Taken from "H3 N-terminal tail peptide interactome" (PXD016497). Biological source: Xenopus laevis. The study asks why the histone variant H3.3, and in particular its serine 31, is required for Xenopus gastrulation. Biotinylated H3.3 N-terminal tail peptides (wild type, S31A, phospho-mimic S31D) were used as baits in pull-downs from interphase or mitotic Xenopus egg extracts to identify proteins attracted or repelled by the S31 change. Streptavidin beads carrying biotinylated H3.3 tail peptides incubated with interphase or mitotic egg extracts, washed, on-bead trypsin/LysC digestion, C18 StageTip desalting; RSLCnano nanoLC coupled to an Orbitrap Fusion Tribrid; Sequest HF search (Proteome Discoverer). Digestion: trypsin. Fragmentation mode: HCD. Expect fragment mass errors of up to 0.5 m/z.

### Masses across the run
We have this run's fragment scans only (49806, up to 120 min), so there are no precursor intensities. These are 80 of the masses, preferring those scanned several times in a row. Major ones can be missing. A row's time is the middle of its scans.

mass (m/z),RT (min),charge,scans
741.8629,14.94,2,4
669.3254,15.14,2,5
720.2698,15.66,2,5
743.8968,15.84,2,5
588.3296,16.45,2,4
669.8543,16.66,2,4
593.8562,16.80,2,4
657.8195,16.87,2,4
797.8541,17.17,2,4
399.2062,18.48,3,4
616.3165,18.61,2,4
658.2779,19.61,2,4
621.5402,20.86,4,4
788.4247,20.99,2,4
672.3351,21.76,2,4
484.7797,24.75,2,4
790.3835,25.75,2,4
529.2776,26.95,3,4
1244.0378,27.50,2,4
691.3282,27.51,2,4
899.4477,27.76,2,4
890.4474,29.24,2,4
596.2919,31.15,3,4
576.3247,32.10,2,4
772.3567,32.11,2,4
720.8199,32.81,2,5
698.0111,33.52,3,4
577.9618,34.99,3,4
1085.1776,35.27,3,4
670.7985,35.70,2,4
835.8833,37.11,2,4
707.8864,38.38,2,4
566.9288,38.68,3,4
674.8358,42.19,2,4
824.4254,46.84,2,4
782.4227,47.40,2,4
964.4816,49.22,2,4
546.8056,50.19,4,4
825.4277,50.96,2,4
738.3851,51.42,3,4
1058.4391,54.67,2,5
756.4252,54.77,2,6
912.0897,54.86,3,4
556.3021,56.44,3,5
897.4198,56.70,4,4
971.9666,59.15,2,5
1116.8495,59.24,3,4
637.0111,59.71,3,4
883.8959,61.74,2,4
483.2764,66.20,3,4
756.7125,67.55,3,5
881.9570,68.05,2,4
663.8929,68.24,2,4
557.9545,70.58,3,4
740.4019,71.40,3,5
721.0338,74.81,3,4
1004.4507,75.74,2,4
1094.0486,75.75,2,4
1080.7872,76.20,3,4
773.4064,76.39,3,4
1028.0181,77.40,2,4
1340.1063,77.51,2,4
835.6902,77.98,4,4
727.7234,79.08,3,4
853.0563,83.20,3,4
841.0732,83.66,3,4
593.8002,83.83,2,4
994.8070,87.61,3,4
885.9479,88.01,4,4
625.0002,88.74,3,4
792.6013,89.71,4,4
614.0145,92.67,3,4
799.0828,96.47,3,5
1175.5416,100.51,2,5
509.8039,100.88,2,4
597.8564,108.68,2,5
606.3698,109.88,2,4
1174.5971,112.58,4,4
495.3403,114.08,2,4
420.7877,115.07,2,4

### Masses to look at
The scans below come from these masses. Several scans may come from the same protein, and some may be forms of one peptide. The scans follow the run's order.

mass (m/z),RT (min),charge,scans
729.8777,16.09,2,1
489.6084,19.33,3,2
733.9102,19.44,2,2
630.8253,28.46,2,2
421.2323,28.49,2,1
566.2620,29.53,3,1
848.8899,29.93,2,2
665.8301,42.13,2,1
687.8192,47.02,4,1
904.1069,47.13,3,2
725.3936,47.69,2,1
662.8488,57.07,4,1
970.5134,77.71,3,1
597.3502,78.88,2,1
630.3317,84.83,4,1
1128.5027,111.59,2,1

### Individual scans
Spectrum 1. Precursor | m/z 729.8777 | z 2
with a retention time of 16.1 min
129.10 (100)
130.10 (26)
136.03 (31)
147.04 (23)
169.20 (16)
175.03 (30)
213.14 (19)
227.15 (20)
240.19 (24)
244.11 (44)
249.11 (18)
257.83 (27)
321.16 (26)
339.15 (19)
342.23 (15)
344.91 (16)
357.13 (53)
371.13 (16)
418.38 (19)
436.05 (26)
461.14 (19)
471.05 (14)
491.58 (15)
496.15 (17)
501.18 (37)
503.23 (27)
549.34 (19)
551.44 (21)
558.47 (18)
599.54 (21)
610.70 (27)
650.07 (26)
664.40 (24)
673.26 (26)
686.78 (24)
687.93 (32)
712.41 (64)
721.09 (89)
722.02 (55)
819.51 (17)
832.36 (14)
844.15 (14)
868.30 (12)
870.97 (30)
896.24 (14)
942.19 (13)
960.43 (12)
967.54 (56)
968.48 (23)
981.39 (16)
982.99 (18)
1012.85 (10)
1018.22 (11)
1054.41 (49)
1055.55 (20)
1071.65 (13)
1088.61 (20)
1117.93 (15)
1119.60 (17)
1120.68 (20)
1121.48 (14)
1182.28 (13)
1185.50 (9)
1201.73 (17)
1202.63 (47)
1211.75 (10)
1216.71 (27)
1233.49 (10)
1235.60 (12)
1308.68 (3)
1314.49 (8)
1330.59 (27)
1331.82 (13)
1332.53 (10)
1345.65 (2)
Labelled peaks: y1-H2O (129.10) | Y immonium (136.03) | y1 (147.04) | b2 (257.83) | y4 (436.05) | y5 (549.34) | y6 (650.07) | p-H2O++ (721.09) | y9 (967.54) | y9 isotope (968.48) | y10 (1054.41) | y10 isotope (1055.55) | y12 (1330.59)
Potential peptides:
#1 KEFSPYGTITSTK [99%]

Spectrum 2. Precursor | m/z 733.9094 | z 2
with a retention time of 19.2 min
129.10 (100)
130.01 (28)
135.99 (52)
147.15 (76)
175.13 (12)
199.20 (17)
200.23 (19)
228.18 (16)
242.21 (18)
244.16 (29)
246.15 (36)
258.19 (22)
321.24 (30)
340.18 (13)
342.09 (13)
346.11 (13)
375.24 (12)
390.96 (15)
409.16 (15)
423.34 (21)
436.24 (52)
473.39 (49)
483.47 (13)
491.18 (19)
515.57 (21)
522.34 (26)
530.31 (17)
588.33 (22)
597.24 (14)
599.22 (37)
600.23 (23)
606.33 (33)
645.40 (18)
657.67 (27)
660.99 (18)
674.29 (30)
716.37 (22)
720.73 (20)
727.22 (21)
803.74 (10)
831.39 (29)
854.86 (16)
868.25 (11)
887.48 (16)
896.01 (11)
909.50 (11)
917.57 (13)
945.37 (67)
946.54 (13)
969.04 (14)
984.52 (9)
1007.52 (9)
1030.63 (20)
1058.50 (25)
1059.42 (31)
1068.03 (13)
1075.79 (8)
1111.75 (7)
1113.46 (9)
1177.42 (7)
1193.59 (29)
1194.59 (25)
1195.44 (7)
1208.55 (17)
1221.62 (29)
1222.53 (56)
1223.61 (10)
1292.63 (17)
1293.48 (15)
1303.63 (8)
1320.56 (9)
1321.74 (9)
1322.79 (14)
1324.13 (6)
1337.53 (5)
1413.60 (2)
Labelled peaks: y1-H2O (129.10) | Y immonium (135.99) | y1 (147.15) | a2 (200.23) | b2 or y2-H2O (228.18) | y2 (246.15) | y3 (409.16) | b8++ (473.39) | y4 (522.34) | b4-NH3 (530.31) | b11++ (660.99) | b7 (831.39) | b8 (945.37) | b8 isotope (946.54) | b9 (1058.50) | a10 (1193.59) | b10 (1221.62) | b11-NH3 (1303.63) | b11 (1320.56) | b11 isotope (1321.74)
Potential peptides:
#1 INRYQGVNLYVK [99%]

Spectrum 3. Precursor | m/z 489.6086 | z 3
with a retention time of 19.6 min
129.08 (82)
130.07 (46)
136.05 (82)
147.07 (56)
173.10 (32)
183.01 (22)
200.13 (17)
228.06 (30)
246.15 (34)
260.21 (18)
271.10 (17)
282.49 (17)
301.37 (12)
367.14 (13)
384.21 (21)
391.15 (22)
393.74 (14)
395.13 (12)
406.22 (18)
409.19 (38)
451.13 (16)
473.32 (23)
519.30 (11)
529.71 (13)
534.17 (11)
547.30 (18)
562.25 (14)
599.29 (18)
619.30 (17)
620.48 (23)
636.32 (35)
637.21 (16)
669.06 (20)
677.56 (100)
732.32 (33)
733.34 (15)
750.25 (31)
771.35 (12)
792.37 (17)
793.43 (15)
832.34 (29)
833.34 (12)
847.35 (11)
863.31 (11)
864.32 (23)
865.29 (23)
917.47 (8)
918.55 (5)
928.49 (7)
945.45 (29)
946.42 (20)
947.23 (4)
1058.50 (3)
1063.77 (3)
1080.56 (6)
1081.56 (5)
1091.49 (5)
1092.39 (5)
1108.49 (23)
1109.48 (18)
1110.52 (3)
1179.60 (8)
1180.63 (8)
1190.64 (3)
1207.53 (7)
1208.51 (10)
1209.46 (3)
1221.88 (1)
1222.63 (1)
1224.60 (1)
Same neutral mass as scan 2, in a different charge state and at about the same time. The peaks in common include that scan's b8, b8++, b9, y1, y2 and y3.
Labelled peaks: y1-H2O (129.08) | Y immonium (136.05) | y1 (147.07) | a2 (200.13) | b2 (228.06) | y2 (246.15) | b3-NH3 or b6++ (367.14) | b3 (384.21) | y3-H2O (391.15) | y3 (409.19) | b8++ (473.32) | a4 (519.30) | b9++ (529.71) | b4 (547.30) | y5-NH3 (619.30) | y10++ (620.48) | y5 (636.32) | y5 isotope (637.21) | y11++ (677.56) | b6 (732.32) | b6 isotope (733.34) | y7 (792.37) | b8-NH3 (928.49) | b8 (945.45) | b8 isotope (946.42) | b9 (1058.50)
Potential peptides:
#1 INRYQGVNLYVK [99%]

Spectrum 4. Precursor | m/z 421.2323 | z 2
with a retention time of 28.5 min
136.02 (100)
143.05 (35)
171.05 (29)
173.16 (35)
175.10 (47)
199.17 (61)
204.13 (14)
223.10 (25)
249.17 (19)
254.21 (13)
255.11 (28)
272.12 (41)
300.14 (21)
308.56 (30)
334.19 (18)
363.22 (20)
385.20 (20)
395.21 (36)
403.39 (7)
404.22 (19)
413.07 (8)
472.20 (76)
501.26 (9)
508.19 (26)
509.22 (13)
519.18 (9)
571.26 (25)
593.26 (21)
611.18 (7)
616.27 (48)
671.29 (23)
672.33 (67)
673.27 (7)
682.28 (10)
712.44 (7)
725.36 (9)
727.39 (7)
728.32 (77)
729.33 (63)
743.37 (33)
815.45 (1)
Labelled peaks: Y immonium (136.02) | a2 (143.05) | b2 (171.05) | y1 (175.10) | y4++ (255.11) | b3 (334.19) | y3 (395.21) | y4 (508.19) | y5 (671.29) | y6 (728.32)
Potential peptides:
#1 IGYLYGR [98%]

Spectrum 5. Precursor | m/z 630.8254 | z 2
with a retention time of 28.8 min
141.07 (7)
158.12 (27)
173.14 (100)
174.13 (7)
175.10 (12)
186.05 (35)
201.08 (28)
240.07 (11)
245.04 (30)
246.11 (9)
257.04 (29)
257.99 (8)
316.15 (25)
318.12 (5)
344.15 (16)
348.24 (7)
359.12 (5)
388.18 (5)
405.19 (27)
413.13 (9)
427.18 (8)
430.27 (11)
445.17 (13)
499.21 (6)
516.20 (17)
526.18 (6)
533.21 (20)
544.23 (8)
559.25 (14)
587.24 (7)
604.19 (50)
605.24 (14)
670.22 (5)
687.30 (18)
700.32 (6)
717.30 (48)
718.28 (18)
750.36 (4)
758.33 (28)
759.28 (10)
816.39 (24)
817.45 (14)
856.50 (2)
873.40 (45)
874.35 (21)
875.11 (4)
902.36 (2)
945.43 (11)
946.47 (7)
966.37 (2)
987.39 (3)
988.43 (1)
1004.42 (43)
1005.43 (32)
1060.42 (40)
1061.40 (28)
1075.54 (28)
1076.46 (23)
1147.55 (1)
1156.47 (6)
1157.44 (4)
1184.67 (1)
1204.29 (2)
Labelled peaks: a2 (173.14) | b2 (201.08) | b3 (316.15) | y3 (348.24) | y7++ (359.12) | y4-NH3 (388.18) | y4 (405.19) | b4-H2O (427.18) | b4 (445.17) | a5 or y5-NH3 (516.20) | b5-H2O (526.18) | y5 (533.21) | b5 (544.23) | y6 (604.19) | y6 isotope (605.24) | y7 (717.30) | y7 isotope (718.28) | y8 (816.39) | y8 isotope (817.45) | b8 (856.50) | y9 (945.43) | y9 isotope (946.47) | y10 (1060.42) | y10 isotope (1061.40) | y11-NH3 (1156.47) | y11-NH3 isotope (1157.44)
Potential peptides:
#1 SIDEVIAQGNSK [99%]

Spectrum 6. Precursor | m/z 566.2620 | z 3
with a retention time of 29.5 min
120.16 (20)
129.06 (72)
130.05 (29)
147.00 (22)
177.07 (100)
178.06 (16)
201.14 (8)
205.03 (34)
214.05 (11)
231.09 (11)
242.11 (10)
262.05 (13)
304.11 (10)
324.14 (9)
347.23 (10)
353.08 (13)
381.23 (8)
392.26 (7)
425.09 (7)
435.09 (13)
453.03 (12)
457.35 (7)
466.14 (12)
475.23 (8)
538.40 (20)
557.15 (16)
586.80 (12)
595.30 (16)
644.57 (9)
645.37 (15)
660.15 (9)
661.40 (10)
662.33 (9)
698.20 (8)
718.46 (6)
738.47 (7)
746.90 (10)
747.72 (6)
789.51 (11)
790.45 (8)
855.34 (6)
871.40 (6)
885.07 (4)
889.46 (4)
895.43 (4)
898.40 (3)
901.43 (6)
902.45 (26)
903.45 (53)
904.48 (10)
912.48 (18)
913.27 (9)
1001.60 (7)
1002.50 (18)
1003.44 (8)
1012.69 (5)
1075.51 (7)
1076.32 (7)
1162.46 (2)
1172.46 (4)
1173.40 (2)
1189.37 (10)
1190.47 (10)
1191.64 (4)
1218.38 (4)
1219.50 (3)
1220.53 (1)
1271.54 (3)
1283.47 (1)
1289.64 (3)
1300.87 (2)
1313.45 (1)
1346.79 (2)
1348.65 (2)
Labelled peaks: F immonium (120.16) | y1-H2O (129.06) | y1 (147.00) | a2 (177.07) | b2 (205.03) | b3 (262.05) | a4 (381.23) | y4 (475.23) | y9++ or b10-H2O++ (538.40) | y10++ (595.30) | y11++ (644.57) | y12++ (718.46) | y13++ (746.90) | y7 (855.34) | y8-NH3 (895.43) | y8 (912.48) | y10-NH3 (1172.46) | y10-NH3 isotope (1173.40) | y10 (1189.37) | y10 isotope (1190.47) | y11-NH3 (1271.54)
Potential peptides:
#1 GFGFVNYGNHEEAQK [99%]

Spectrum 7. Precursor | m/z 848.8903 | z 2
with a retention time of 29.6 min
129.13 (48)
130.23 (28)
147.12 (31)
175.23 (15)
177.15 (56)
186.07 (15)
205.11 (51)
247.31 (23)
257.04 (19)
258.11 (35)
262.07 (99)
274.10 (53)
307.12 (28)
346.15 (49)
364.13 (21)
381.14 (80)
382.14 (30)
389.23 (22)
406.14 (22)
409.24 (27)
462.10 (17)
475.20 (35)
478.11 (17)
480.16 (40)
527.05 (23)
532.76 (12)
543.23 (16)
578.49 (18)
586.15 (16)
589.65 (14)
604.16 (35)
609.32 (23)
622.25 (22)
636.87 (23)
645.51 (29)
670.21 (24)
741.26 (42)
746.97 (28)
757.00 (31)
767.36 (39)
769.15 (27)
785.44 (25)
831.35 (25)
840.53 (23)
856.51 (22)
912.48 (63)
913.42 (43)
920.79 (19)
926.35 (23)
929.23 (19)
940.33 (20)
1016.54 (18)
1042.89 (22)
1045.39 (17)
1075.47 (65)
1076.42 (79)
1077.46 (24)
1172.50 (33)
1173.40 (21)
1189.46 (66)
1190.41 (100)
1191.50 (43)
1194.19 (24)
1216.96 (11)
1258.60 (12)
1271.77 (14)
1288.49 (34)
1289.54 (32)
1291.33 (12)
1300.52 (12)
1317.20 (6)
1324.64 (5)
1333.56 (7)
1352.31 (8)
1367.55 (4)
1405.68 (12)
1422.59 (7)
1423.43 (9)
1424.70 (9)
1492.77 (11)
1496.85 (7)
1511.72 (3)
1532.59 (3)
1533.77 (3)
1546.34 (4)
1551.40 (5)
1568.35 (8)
The same neutral mass as scan 6, in a different charge state and at about the same time. Recurring here: scan 6's b2, b3, y1, y4, y8, y10 and y13++.
Labelled peaks: y1-H2O (129.13) | y1 (147.12) | a2 (177.15) | b2 (205.11) | y2-H2O (257.04) | y2-NH3 (258.11) | b3 (262.07) | y3 (346.15) | a4 (381.14) | b4 (409.24) | y4 (475.20) | y5-H2O or y10-H2O++ (586.15) | y5 (604.16) | b6 (622.25) | y6 (741.26) | y13++ (746.97) | b7 (785.44) | y8 (912.48) | y8 isotope (913.42) | y9 (1075.47) | b10-NH3 (1076.42) | b10-NH3 isotope (1077.46) | y10 (1189.46) | y11 (1288.49) | y11 isotope (1289.54) | b12-H2O (1333.56) | b13 (1422.59) | y13 (1492.77) | b14-H2O (1532.59) | b14-H2O isotope (1533.77)
Potential peptides:
#1 GFGFVNYGNHEEAQK [99%]

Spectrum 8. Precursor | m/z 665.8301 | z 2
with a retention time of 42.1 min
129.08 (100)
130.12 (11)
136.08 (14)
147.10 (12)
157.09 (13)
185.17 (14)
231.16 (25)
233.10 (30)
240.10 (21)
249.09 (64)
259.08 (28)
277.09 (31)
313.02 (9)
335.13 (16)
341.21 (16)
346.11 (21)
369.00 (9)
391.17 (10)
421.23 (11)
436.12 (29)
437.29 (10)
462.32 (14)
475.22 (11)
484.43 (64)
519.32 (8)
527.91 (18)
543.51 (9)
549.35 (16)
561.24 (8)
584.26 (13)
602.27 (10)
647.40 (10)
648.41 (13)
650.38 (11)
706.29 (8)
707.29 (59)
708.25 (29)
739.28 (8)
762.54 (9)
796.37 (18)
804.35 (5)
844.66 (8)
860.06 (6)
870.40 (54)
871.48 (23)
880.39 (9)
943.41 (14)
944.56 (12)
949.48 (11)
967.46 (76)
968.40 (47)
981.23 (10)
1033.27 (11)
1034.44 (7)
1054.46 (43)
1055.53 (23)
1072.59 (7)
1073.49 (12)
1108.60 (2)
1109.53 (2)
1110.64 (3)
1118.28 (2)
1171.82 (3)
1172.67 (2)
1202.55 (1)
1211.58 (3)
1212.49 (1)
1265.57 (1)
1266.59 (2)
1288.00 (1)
Relative to scan 1, this peptide measures about 128.10 Da lighter. Recurring here: scan 1's y1, y4, y5, y6, y9 and y10.
Labelled peaks: y1-H2O (129.08) | Y immonium (136.08) | y1 (147.10) | a2 (249.09) | b2-H2O (259.08) | b2 (277.09) | y3 (335.13) | b3-H2O (346.11) | y4 (436.12) | y4 isotope (437.29) | y9++ (484.43) | y10++ (527.91) | y5 (549.35) | y6 (650.38) | y7 (707.29) | y7 isotope (708.25) | y8 (870.40) | y8 isotope (871.48) | y9-H2O (949.48) | y9 (967.46) | y9 isotope (968.40) | y10 (1054.46) | y10 isotope (1055.53)
Potential peptides:
#1 EFSPYGTITSTK [99%]

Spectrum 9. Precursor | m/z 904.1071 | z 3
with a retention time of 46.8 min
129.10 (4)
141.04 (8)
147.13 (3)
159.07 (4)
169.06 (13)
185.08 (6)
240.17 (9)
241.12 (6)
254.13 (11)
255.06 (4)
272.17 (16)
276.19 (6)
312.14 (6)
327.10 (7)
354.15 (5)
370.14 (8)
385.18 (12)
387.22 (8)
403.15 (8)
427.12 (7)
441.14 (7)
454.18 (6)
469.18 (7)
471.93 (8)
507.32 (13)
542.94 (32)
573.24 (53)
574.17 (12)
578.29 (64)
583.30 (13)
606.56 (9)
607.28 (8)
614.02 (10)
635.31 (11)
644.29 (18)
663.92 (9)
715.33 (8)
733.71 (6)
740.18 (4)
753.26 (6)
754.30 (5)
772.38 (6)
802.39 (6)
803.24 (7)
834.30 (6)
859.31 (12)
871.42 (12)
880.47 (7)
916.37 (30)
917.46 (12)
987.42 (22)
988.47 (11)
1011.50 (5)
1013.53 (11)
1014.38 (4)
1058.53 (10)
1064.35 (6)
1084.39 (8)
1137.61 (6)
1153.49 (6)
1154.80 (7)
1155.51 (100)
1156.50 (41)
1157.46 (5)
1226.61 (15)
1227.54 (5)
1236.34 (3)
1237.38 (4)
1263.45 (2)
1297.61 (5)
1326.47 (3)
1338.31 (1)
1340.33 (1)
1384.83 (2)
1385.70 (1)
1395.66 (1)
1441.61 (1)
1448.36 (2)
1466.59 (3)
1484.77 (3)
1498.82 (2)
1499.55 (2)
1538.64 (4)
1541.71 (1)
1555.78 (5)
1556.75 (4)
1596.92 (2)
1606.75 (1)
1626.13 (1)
Labelled peaks: y1-H2O (129.10) | y1 (147.13) | b2 (185.08) | b3-H2O (254.13) | b3 (272.17) | y2 (276.19) | b4-H2O (385.18) | y3-H2O (387.22) | b4 (403.15) | b11++ (471.93) | b12++ (507.32) | b13++ (542.94) | y5 (573.24) | y5 isotope (574.17) | y13++ or b14++ (578.29) | y14++ (614.02) | b16++ (635.31) | y6 or b7 (644.29) | b17++ (663.92) | y7 (715.33) | b9 (772.38) | y8 (802.39) | y9 (859.31) | b10 (871.42) | y10 (916.37) | y10 isotope (917.46) | y11 (987.42) | y11 isotope (988.47) | b12 (1013.53) | b12 isotope (1014.38) | y12 (1058.53) | b13 (1084.39) | b30++ (1153.49) | y29++ (1154.80) | y13 or b14 (1155.51) | y14 (1226.61) | y14 isotope (1227.54) | y15 (1297.61) | b17 (1326.47) | y17 (1441.61) | b19-H2O (1466.59) | b19 (1484.77) | y19-NH3 (1538.64)
Potential peptides:
#1 LASMPSGGAVAAAAGGGSAAPAAGGSAAPAEEK [99%]

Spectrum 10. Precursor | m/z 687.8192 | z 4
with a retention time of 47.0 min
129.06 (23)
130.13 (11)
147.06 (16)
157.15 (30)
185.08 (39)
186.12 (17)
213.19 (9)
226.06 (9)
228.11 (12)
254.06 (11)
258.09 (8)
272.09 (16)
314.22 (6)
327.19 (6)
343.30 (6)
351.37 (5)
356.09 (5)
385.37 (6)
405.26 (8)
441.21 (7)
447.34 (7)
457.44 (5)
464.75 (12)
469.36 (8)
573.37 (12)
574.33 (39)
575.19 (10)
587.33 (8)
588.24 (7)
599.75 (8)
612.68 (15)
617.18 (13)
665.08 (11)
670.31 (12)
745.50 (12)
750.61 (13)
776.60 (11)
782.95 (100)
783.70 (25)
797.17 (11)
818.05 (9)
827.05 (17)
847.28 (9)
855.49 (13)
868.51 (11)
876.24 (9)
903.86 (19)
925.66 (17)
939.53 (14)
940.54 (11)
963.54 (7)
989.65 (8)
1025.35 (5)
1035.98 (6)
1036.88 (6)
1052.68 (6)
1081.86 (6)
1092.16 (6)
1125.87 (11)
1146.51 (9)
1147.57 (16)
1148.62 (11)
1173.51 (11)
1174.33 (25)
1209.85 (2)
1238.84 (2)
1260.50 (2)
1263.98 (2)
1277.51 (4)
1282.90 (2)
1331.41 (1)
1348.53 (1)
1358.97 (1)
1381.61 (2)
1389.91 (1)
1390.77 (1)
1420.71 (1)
Labelled peaks: none
Potential peptides: no confident match

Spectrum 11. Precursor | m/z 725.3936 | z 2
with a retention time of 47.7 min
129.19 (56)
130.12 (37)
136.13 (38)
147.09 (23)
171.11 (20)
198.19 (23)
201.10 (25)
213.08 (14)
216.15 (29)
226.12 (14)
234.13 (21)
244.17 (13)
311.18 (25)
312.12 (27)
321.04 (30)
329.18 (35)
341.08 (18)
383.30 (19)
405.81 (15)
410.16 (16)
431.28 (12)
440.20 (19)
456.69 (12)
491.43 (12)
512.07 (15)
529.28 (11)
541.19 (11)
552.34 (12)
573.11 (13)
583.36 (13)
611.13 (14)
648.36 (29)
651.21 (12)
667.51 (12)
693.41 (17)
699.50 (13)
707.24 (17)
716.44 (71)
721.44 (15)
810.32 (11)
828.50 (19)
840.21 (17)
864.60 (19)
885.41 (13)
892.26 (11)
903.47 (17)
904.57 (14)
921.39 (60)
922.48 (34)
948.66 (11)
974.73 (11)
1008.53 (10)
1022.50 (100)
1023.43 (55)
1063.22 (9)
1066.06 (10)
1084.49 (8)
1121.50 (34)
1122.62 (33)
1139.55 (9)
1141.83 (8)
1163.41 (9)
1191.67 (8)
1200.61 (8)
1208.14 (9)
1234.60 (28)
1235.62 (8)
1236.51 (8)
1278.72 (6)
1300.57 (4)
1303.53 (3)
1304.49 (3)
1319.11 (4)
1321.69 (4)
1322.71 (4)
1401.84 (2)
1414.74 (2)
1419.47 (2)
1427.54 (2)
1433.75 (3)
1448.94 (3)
Labelled peaks: y1-H2O (129.19) | y1 (147.09) | b2-H2O (198.19) | b2 (216.15) | y2 (234.13) | b3-H2O (311.18) | b3-NH3 (312.12) | y3 (321.04) | b3 (329.18) | b4-H2O (410.16) | y10++ or b5-NH3 (512.07) | b5 (529.28) | y6 (648.36) | p-H2O++ (716.44) | y8 (864.60) | b9-H2O (885.41) | b9 (903.47) | y9 (921.39) | y9 isotope (922.48) | y10 (1022.50) | y10 isotope (1023.43) | y11 (1121.50) | y12 (1234.60) | y12 isotope (1235.62) | b13 (1303.53) | b13 isotope (1304.49) | y13 (1321.69) | y13 isotope (1322.71)
Potential peptides:
#1 QSLVTGSETLLSSK [99%]

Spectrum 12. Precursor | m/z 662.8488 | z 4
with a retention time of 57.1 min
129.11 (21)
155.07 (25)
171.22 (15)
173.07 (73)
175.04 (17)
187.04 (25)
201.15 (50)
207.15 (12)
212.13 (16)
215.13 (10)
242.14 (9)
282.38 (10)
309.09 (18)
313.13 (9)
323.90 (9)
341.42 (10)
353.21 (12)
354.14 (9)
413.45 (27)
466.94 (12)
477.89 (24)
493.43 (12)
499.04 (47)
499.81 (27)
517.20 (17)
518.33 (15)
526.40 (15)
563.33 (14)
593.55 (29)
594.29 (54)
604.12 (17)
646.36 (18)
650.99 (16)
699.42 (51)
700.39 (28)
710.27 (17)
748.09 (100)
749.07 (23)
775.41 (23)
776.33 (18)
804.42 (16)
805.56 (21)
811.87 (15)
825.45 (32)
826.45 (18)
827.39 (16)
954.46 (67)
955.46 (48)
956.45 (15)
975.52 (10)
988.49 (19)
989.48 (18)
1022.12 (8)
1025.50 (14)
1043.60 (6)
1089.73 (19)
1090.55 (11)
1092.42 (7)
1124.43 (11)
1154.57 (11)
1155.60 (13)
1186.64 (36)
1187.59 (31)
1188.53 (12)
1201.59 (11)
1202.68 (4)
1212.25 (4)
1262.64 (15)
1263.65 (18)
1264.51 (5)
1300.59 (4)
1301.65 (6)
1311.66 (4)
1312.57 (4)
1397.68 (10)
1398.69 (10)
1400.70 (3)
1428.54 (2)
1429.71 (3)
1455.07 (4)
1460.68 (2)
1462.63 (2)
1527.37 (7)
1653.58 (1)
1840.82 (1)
Labelled peaks: a2 (173.07) | y1 (175.04) | b2 (201.15) | y5++ (323.90) | y12+++ (466.94) | y13+++ (499.04) | y4 (517.20) | y10++ (594.29) | y5 (646.36) | y11++ (650.99) | y12++ (699.42) | y13++ (748.09) | y6 (775.41) | b22+++ (825.45) | y8 (988.49) | b9 (1025.50) | y9 (1089.73) | y9 isotope (1090.55) | b10 (1154.57) | y10 (1186.64) | y10 isotope (1187.59) | y11 (1300.59) | y12 (1397.68) | y12 isotope (1398.69) | b13 (1462.63)
Potential peptides:
#1 AEPVRPIFDEPPNPTNVEETLKR [99%]

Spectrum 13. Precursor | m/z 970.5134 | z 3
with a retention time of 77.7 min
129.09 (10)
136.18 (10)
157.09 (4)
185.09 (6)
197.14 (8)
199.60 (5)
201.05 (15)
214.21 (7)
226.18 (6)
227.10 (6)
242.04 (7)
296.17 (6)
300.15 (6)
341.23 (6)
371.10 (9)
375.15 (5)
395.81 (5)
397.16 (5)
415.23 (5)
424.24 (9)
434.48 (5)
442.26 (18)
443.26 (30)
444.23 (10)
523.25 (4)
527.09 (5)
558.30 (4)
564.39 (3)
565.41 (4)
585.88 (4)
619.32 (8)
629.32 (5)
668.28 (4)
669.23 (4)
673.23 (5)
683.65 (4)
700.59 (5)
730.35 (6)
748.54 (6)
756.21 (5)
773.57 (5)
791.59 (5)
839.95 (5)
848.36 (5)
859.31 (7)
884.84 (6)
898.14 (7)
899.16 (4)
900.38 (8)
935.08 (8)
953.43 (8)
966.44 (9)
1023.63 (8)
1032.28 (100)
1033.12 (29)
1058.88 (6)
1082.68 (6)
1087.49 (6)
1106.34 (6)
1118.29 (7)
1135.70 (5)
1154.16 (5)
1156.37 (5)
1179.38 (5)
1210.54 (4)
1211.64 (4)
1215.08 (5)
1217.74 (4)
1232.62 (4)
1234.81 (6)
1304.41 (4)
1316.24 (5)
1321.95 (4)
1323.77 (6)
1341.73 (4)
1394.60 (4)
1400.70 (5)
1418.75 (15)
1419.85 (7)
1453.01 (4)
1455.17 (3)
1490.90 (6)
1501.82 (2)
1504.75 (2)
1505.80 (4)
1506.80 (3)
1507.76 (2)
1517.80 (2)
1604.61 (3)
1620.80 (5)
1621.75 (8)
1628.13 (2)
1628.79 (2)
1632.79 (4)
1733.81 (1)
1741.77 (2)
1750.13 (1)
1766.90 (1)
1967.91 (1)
Labelled peaks: y1-H2O (129.09) | Y immonium (136.18) | b2 (201.05) | b3 (300.15) | b4 (371.10) | b5-H2O or b8++ (424.24) | b5 (442.26) | y4 (443.26) | y4 isotope (444.23) | y5 (558.30) | y6 (673.23) | y17++ (935.08) | y19++ (1032.28) | y12-H2O (1323.77) | y12 (1341.73)
Potential peptides:
#1 AEVAAIYEPPQIGTQNSLQLLDDPKAK [99%]

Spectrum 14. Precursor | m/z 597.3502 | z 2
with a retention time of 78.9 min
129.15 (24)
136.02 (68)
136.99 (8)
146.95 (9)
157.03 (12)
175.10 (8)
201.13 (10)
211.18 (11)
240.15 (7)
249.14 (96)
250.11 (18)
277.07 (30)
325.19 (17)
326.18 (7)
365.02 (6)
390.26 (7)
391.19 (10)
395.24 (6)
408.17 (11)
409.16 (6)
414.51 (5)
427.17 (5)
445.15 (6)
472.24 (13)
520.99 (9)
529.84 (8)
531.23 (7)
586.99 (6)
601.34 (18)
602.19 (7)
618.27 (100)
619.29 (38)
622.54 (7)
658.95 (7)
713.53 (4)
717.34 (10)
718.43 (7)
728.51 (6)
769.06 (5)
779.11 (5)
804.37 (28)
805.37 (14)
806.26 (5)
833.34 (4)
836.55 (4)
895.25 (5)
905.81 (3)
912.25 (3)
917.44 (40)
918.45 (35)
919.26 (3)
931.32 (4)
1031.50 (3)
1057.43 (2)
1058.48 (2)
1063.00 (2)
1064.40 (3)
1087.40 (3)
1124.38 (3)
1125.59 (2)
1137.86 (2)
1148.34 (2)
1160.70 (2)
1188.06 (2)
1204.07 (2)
Labelled peaks: y1-H2O (129.15) | y1 (146.95) | a2 (249.14) | b2 (277.07) | y3-NH3 (391.19) | y3 (408.17) | y5-NH3 (601.34) | y5-NH3 isotope (602.19) | y5 (618.27) | y5 isotope (619.29) | y6 (717.34) | y7 (804.37) | y7 isotope (805.37) | y8 (917.44)
Potential peptides:
#1 YILSVPLNFK [99%]

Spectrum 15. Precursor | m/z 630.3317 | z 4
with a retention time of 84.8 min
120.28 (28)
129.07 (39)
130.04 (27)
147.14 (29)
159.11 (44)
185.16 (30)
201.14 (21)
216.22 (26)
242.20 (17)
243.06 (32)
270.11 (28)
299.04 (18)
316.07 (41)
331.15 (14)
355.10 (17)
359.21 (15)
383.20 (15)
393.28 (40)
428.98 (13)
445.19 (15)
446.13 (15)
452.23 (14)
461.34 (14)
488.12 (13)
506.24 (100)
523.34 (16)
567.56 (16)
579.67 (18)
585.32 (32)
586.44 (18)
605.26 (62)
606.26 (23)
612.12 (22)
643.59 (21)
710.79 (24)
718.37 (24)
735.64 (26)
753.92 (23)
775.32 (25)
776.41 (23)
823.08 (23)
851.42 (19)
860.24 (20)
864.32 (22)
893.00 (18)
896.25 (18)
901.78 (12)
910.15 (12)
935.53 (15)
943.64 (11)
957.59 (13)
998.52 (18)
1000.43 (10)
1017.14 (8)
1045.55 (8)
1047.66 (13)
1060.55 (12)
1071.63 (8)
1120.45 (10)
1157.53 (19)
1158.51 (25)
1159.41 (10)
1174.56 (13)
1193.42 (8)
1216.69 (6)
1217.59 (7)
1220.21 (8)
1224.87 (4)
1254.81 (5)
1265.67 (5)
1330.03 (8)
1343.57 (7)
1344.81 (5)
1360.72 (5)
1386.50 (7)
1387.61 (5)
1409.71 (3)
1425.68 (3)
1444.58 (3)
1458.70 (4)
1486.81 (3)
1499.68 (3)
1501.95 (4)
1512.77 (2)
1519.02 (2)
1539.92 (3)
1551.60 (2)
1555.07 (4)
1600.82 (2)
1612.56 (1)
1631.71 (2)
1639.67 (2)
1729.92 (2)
Labelled peaks: W immonium (159.11) | b2 (316.07) | y3 (393.28) | y4-H2O or a4 (488.12) | y4 (506.24) | y11++ (579.67) | y5 (605.26) | y5 isotope (606.26) | y6 (718.37) | y7 (775.32) | b17++ (957.59) | y10 (1060.55) | b9 (1120.45) | y11 or y21-H2O++ (1157.53) | b11-H2O (1343.57) | b12 (1458.70) | y14 (1499.68)
Potential peptides:
#1 WEVTEMKDTKLPGDLGLVLMSR [99%]

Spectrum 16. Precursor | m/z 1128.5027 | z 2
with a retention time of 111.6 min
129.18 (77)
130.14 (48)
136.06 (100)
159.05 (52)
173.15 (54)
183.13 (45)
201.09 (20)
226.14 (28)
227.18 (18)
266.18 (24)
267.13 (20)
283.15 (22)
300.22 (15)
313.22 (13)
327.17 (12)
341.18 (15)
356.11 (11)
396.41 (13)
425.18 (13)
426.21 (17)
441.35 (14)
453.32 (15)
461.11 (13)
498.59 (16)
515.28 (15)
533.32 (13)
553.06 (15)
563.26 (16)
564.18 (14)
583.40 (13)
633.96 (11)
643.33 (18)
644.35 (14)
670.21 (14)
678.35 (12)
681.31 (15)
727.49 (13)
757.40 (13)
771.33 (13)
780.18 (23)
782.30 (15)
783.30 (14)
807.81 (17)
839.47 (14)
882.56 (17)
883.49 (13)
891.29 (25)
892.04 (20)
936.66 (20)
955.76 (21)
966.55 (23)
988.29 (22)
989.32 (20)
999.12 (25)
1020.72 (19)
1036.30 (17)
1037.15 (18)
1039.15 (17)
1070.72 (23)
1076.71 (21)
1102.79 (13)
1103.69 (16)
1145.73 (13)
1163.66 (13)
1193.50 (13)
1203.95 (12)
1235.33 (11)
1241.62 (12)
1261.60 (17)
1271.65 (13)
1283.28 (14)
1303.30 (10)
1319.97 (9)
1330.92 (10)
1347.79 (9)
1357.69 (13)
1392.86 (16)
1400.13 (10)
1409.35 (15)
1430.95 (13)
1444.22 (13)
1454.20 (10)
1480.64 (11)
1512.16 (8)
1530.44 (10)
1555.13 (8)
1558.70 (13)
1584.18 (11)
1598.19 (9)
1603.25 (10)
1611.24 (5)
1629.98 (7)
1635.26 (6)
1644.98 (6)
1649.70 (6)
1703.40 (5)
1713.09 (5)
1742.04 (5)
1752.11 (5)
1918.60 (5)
Labelled peaks: none
Potential peptides: unassigned

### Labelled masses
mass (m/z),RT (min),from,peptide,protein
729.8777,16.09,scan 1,KEFSPYGTITSTK,epabp-b
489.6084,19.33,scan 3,INRYQGVNLYVK,epabp-b (or a close relative)
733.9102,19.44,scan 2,INRYQGVNLYVK,epabp-b (or a close relative)
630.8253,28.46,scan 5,SIDEVIAQGNSK,rplp2.S
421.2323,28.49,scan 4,IGYLYGR,nploc4.S
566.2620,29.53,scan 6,GFGFVNYGNHEEAQK,epabp-b (or a close relative)
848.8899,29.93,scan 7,GFGFVNYGNHEEAQK,epabp-b (or a close relative)
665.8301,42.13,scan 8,EFSPYGTITSTK,epabp-b
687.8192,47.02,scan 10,unknown,-
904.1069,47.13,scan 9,LASMPSGGAVAAAAGGGSAAPAAGGSAAPAEEK,rplp2.S
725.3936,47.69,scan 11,QSLVTGSETLLSSK,son.S
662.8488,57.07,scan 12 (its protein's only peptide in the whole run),AEPVRPIFDEPPNPTNVEETLKR,Tropomodulin 2 (A0A974DCJ1) (rests on one peptide)
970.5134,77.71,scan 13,AEVAAIYEPPQIGTQNSLQLLDDPKAK,nploc4.S
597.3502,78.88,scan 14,YILSVPLNFK,son.S
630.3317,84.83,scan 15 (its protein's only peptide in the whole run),WEVTEMKDTKLPGDLGLVLMSR,canx.S (rests on one peptide)
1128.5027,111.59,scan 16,unknown,-

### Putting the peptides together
- Scans 1, 2, 3, 6, 7 and 8: 4 peptides of Embryonic polyadenylate-binding protein B (epabp-b, Q6GR16). These scans cover residues 232-246, 288-299 and 312-324 of its 629 residues. 2 of the peptides could also come from a close relative.
- Scans 4 and 13: 2 peptides of Nuclear protein localization protein 4 homolog (nploc4.S, Q7SZT9). These scans cover residues 251-257 and 270-296 of its 610 residues.
- Scans 5 and 9: 2 peptides of Large ribosomal subunit protein P2 (rplp2.S, Q6GQC6). These scans cover residues 50-94 of its 115 residues.
- Scans 11 and 14: 2 peptides of Uncharacterized protein son.S isoform X1 (son.S, A0A8J1MCS1). These scans cover residues 1954-1963 and 1993-2006 of its 5281 residues.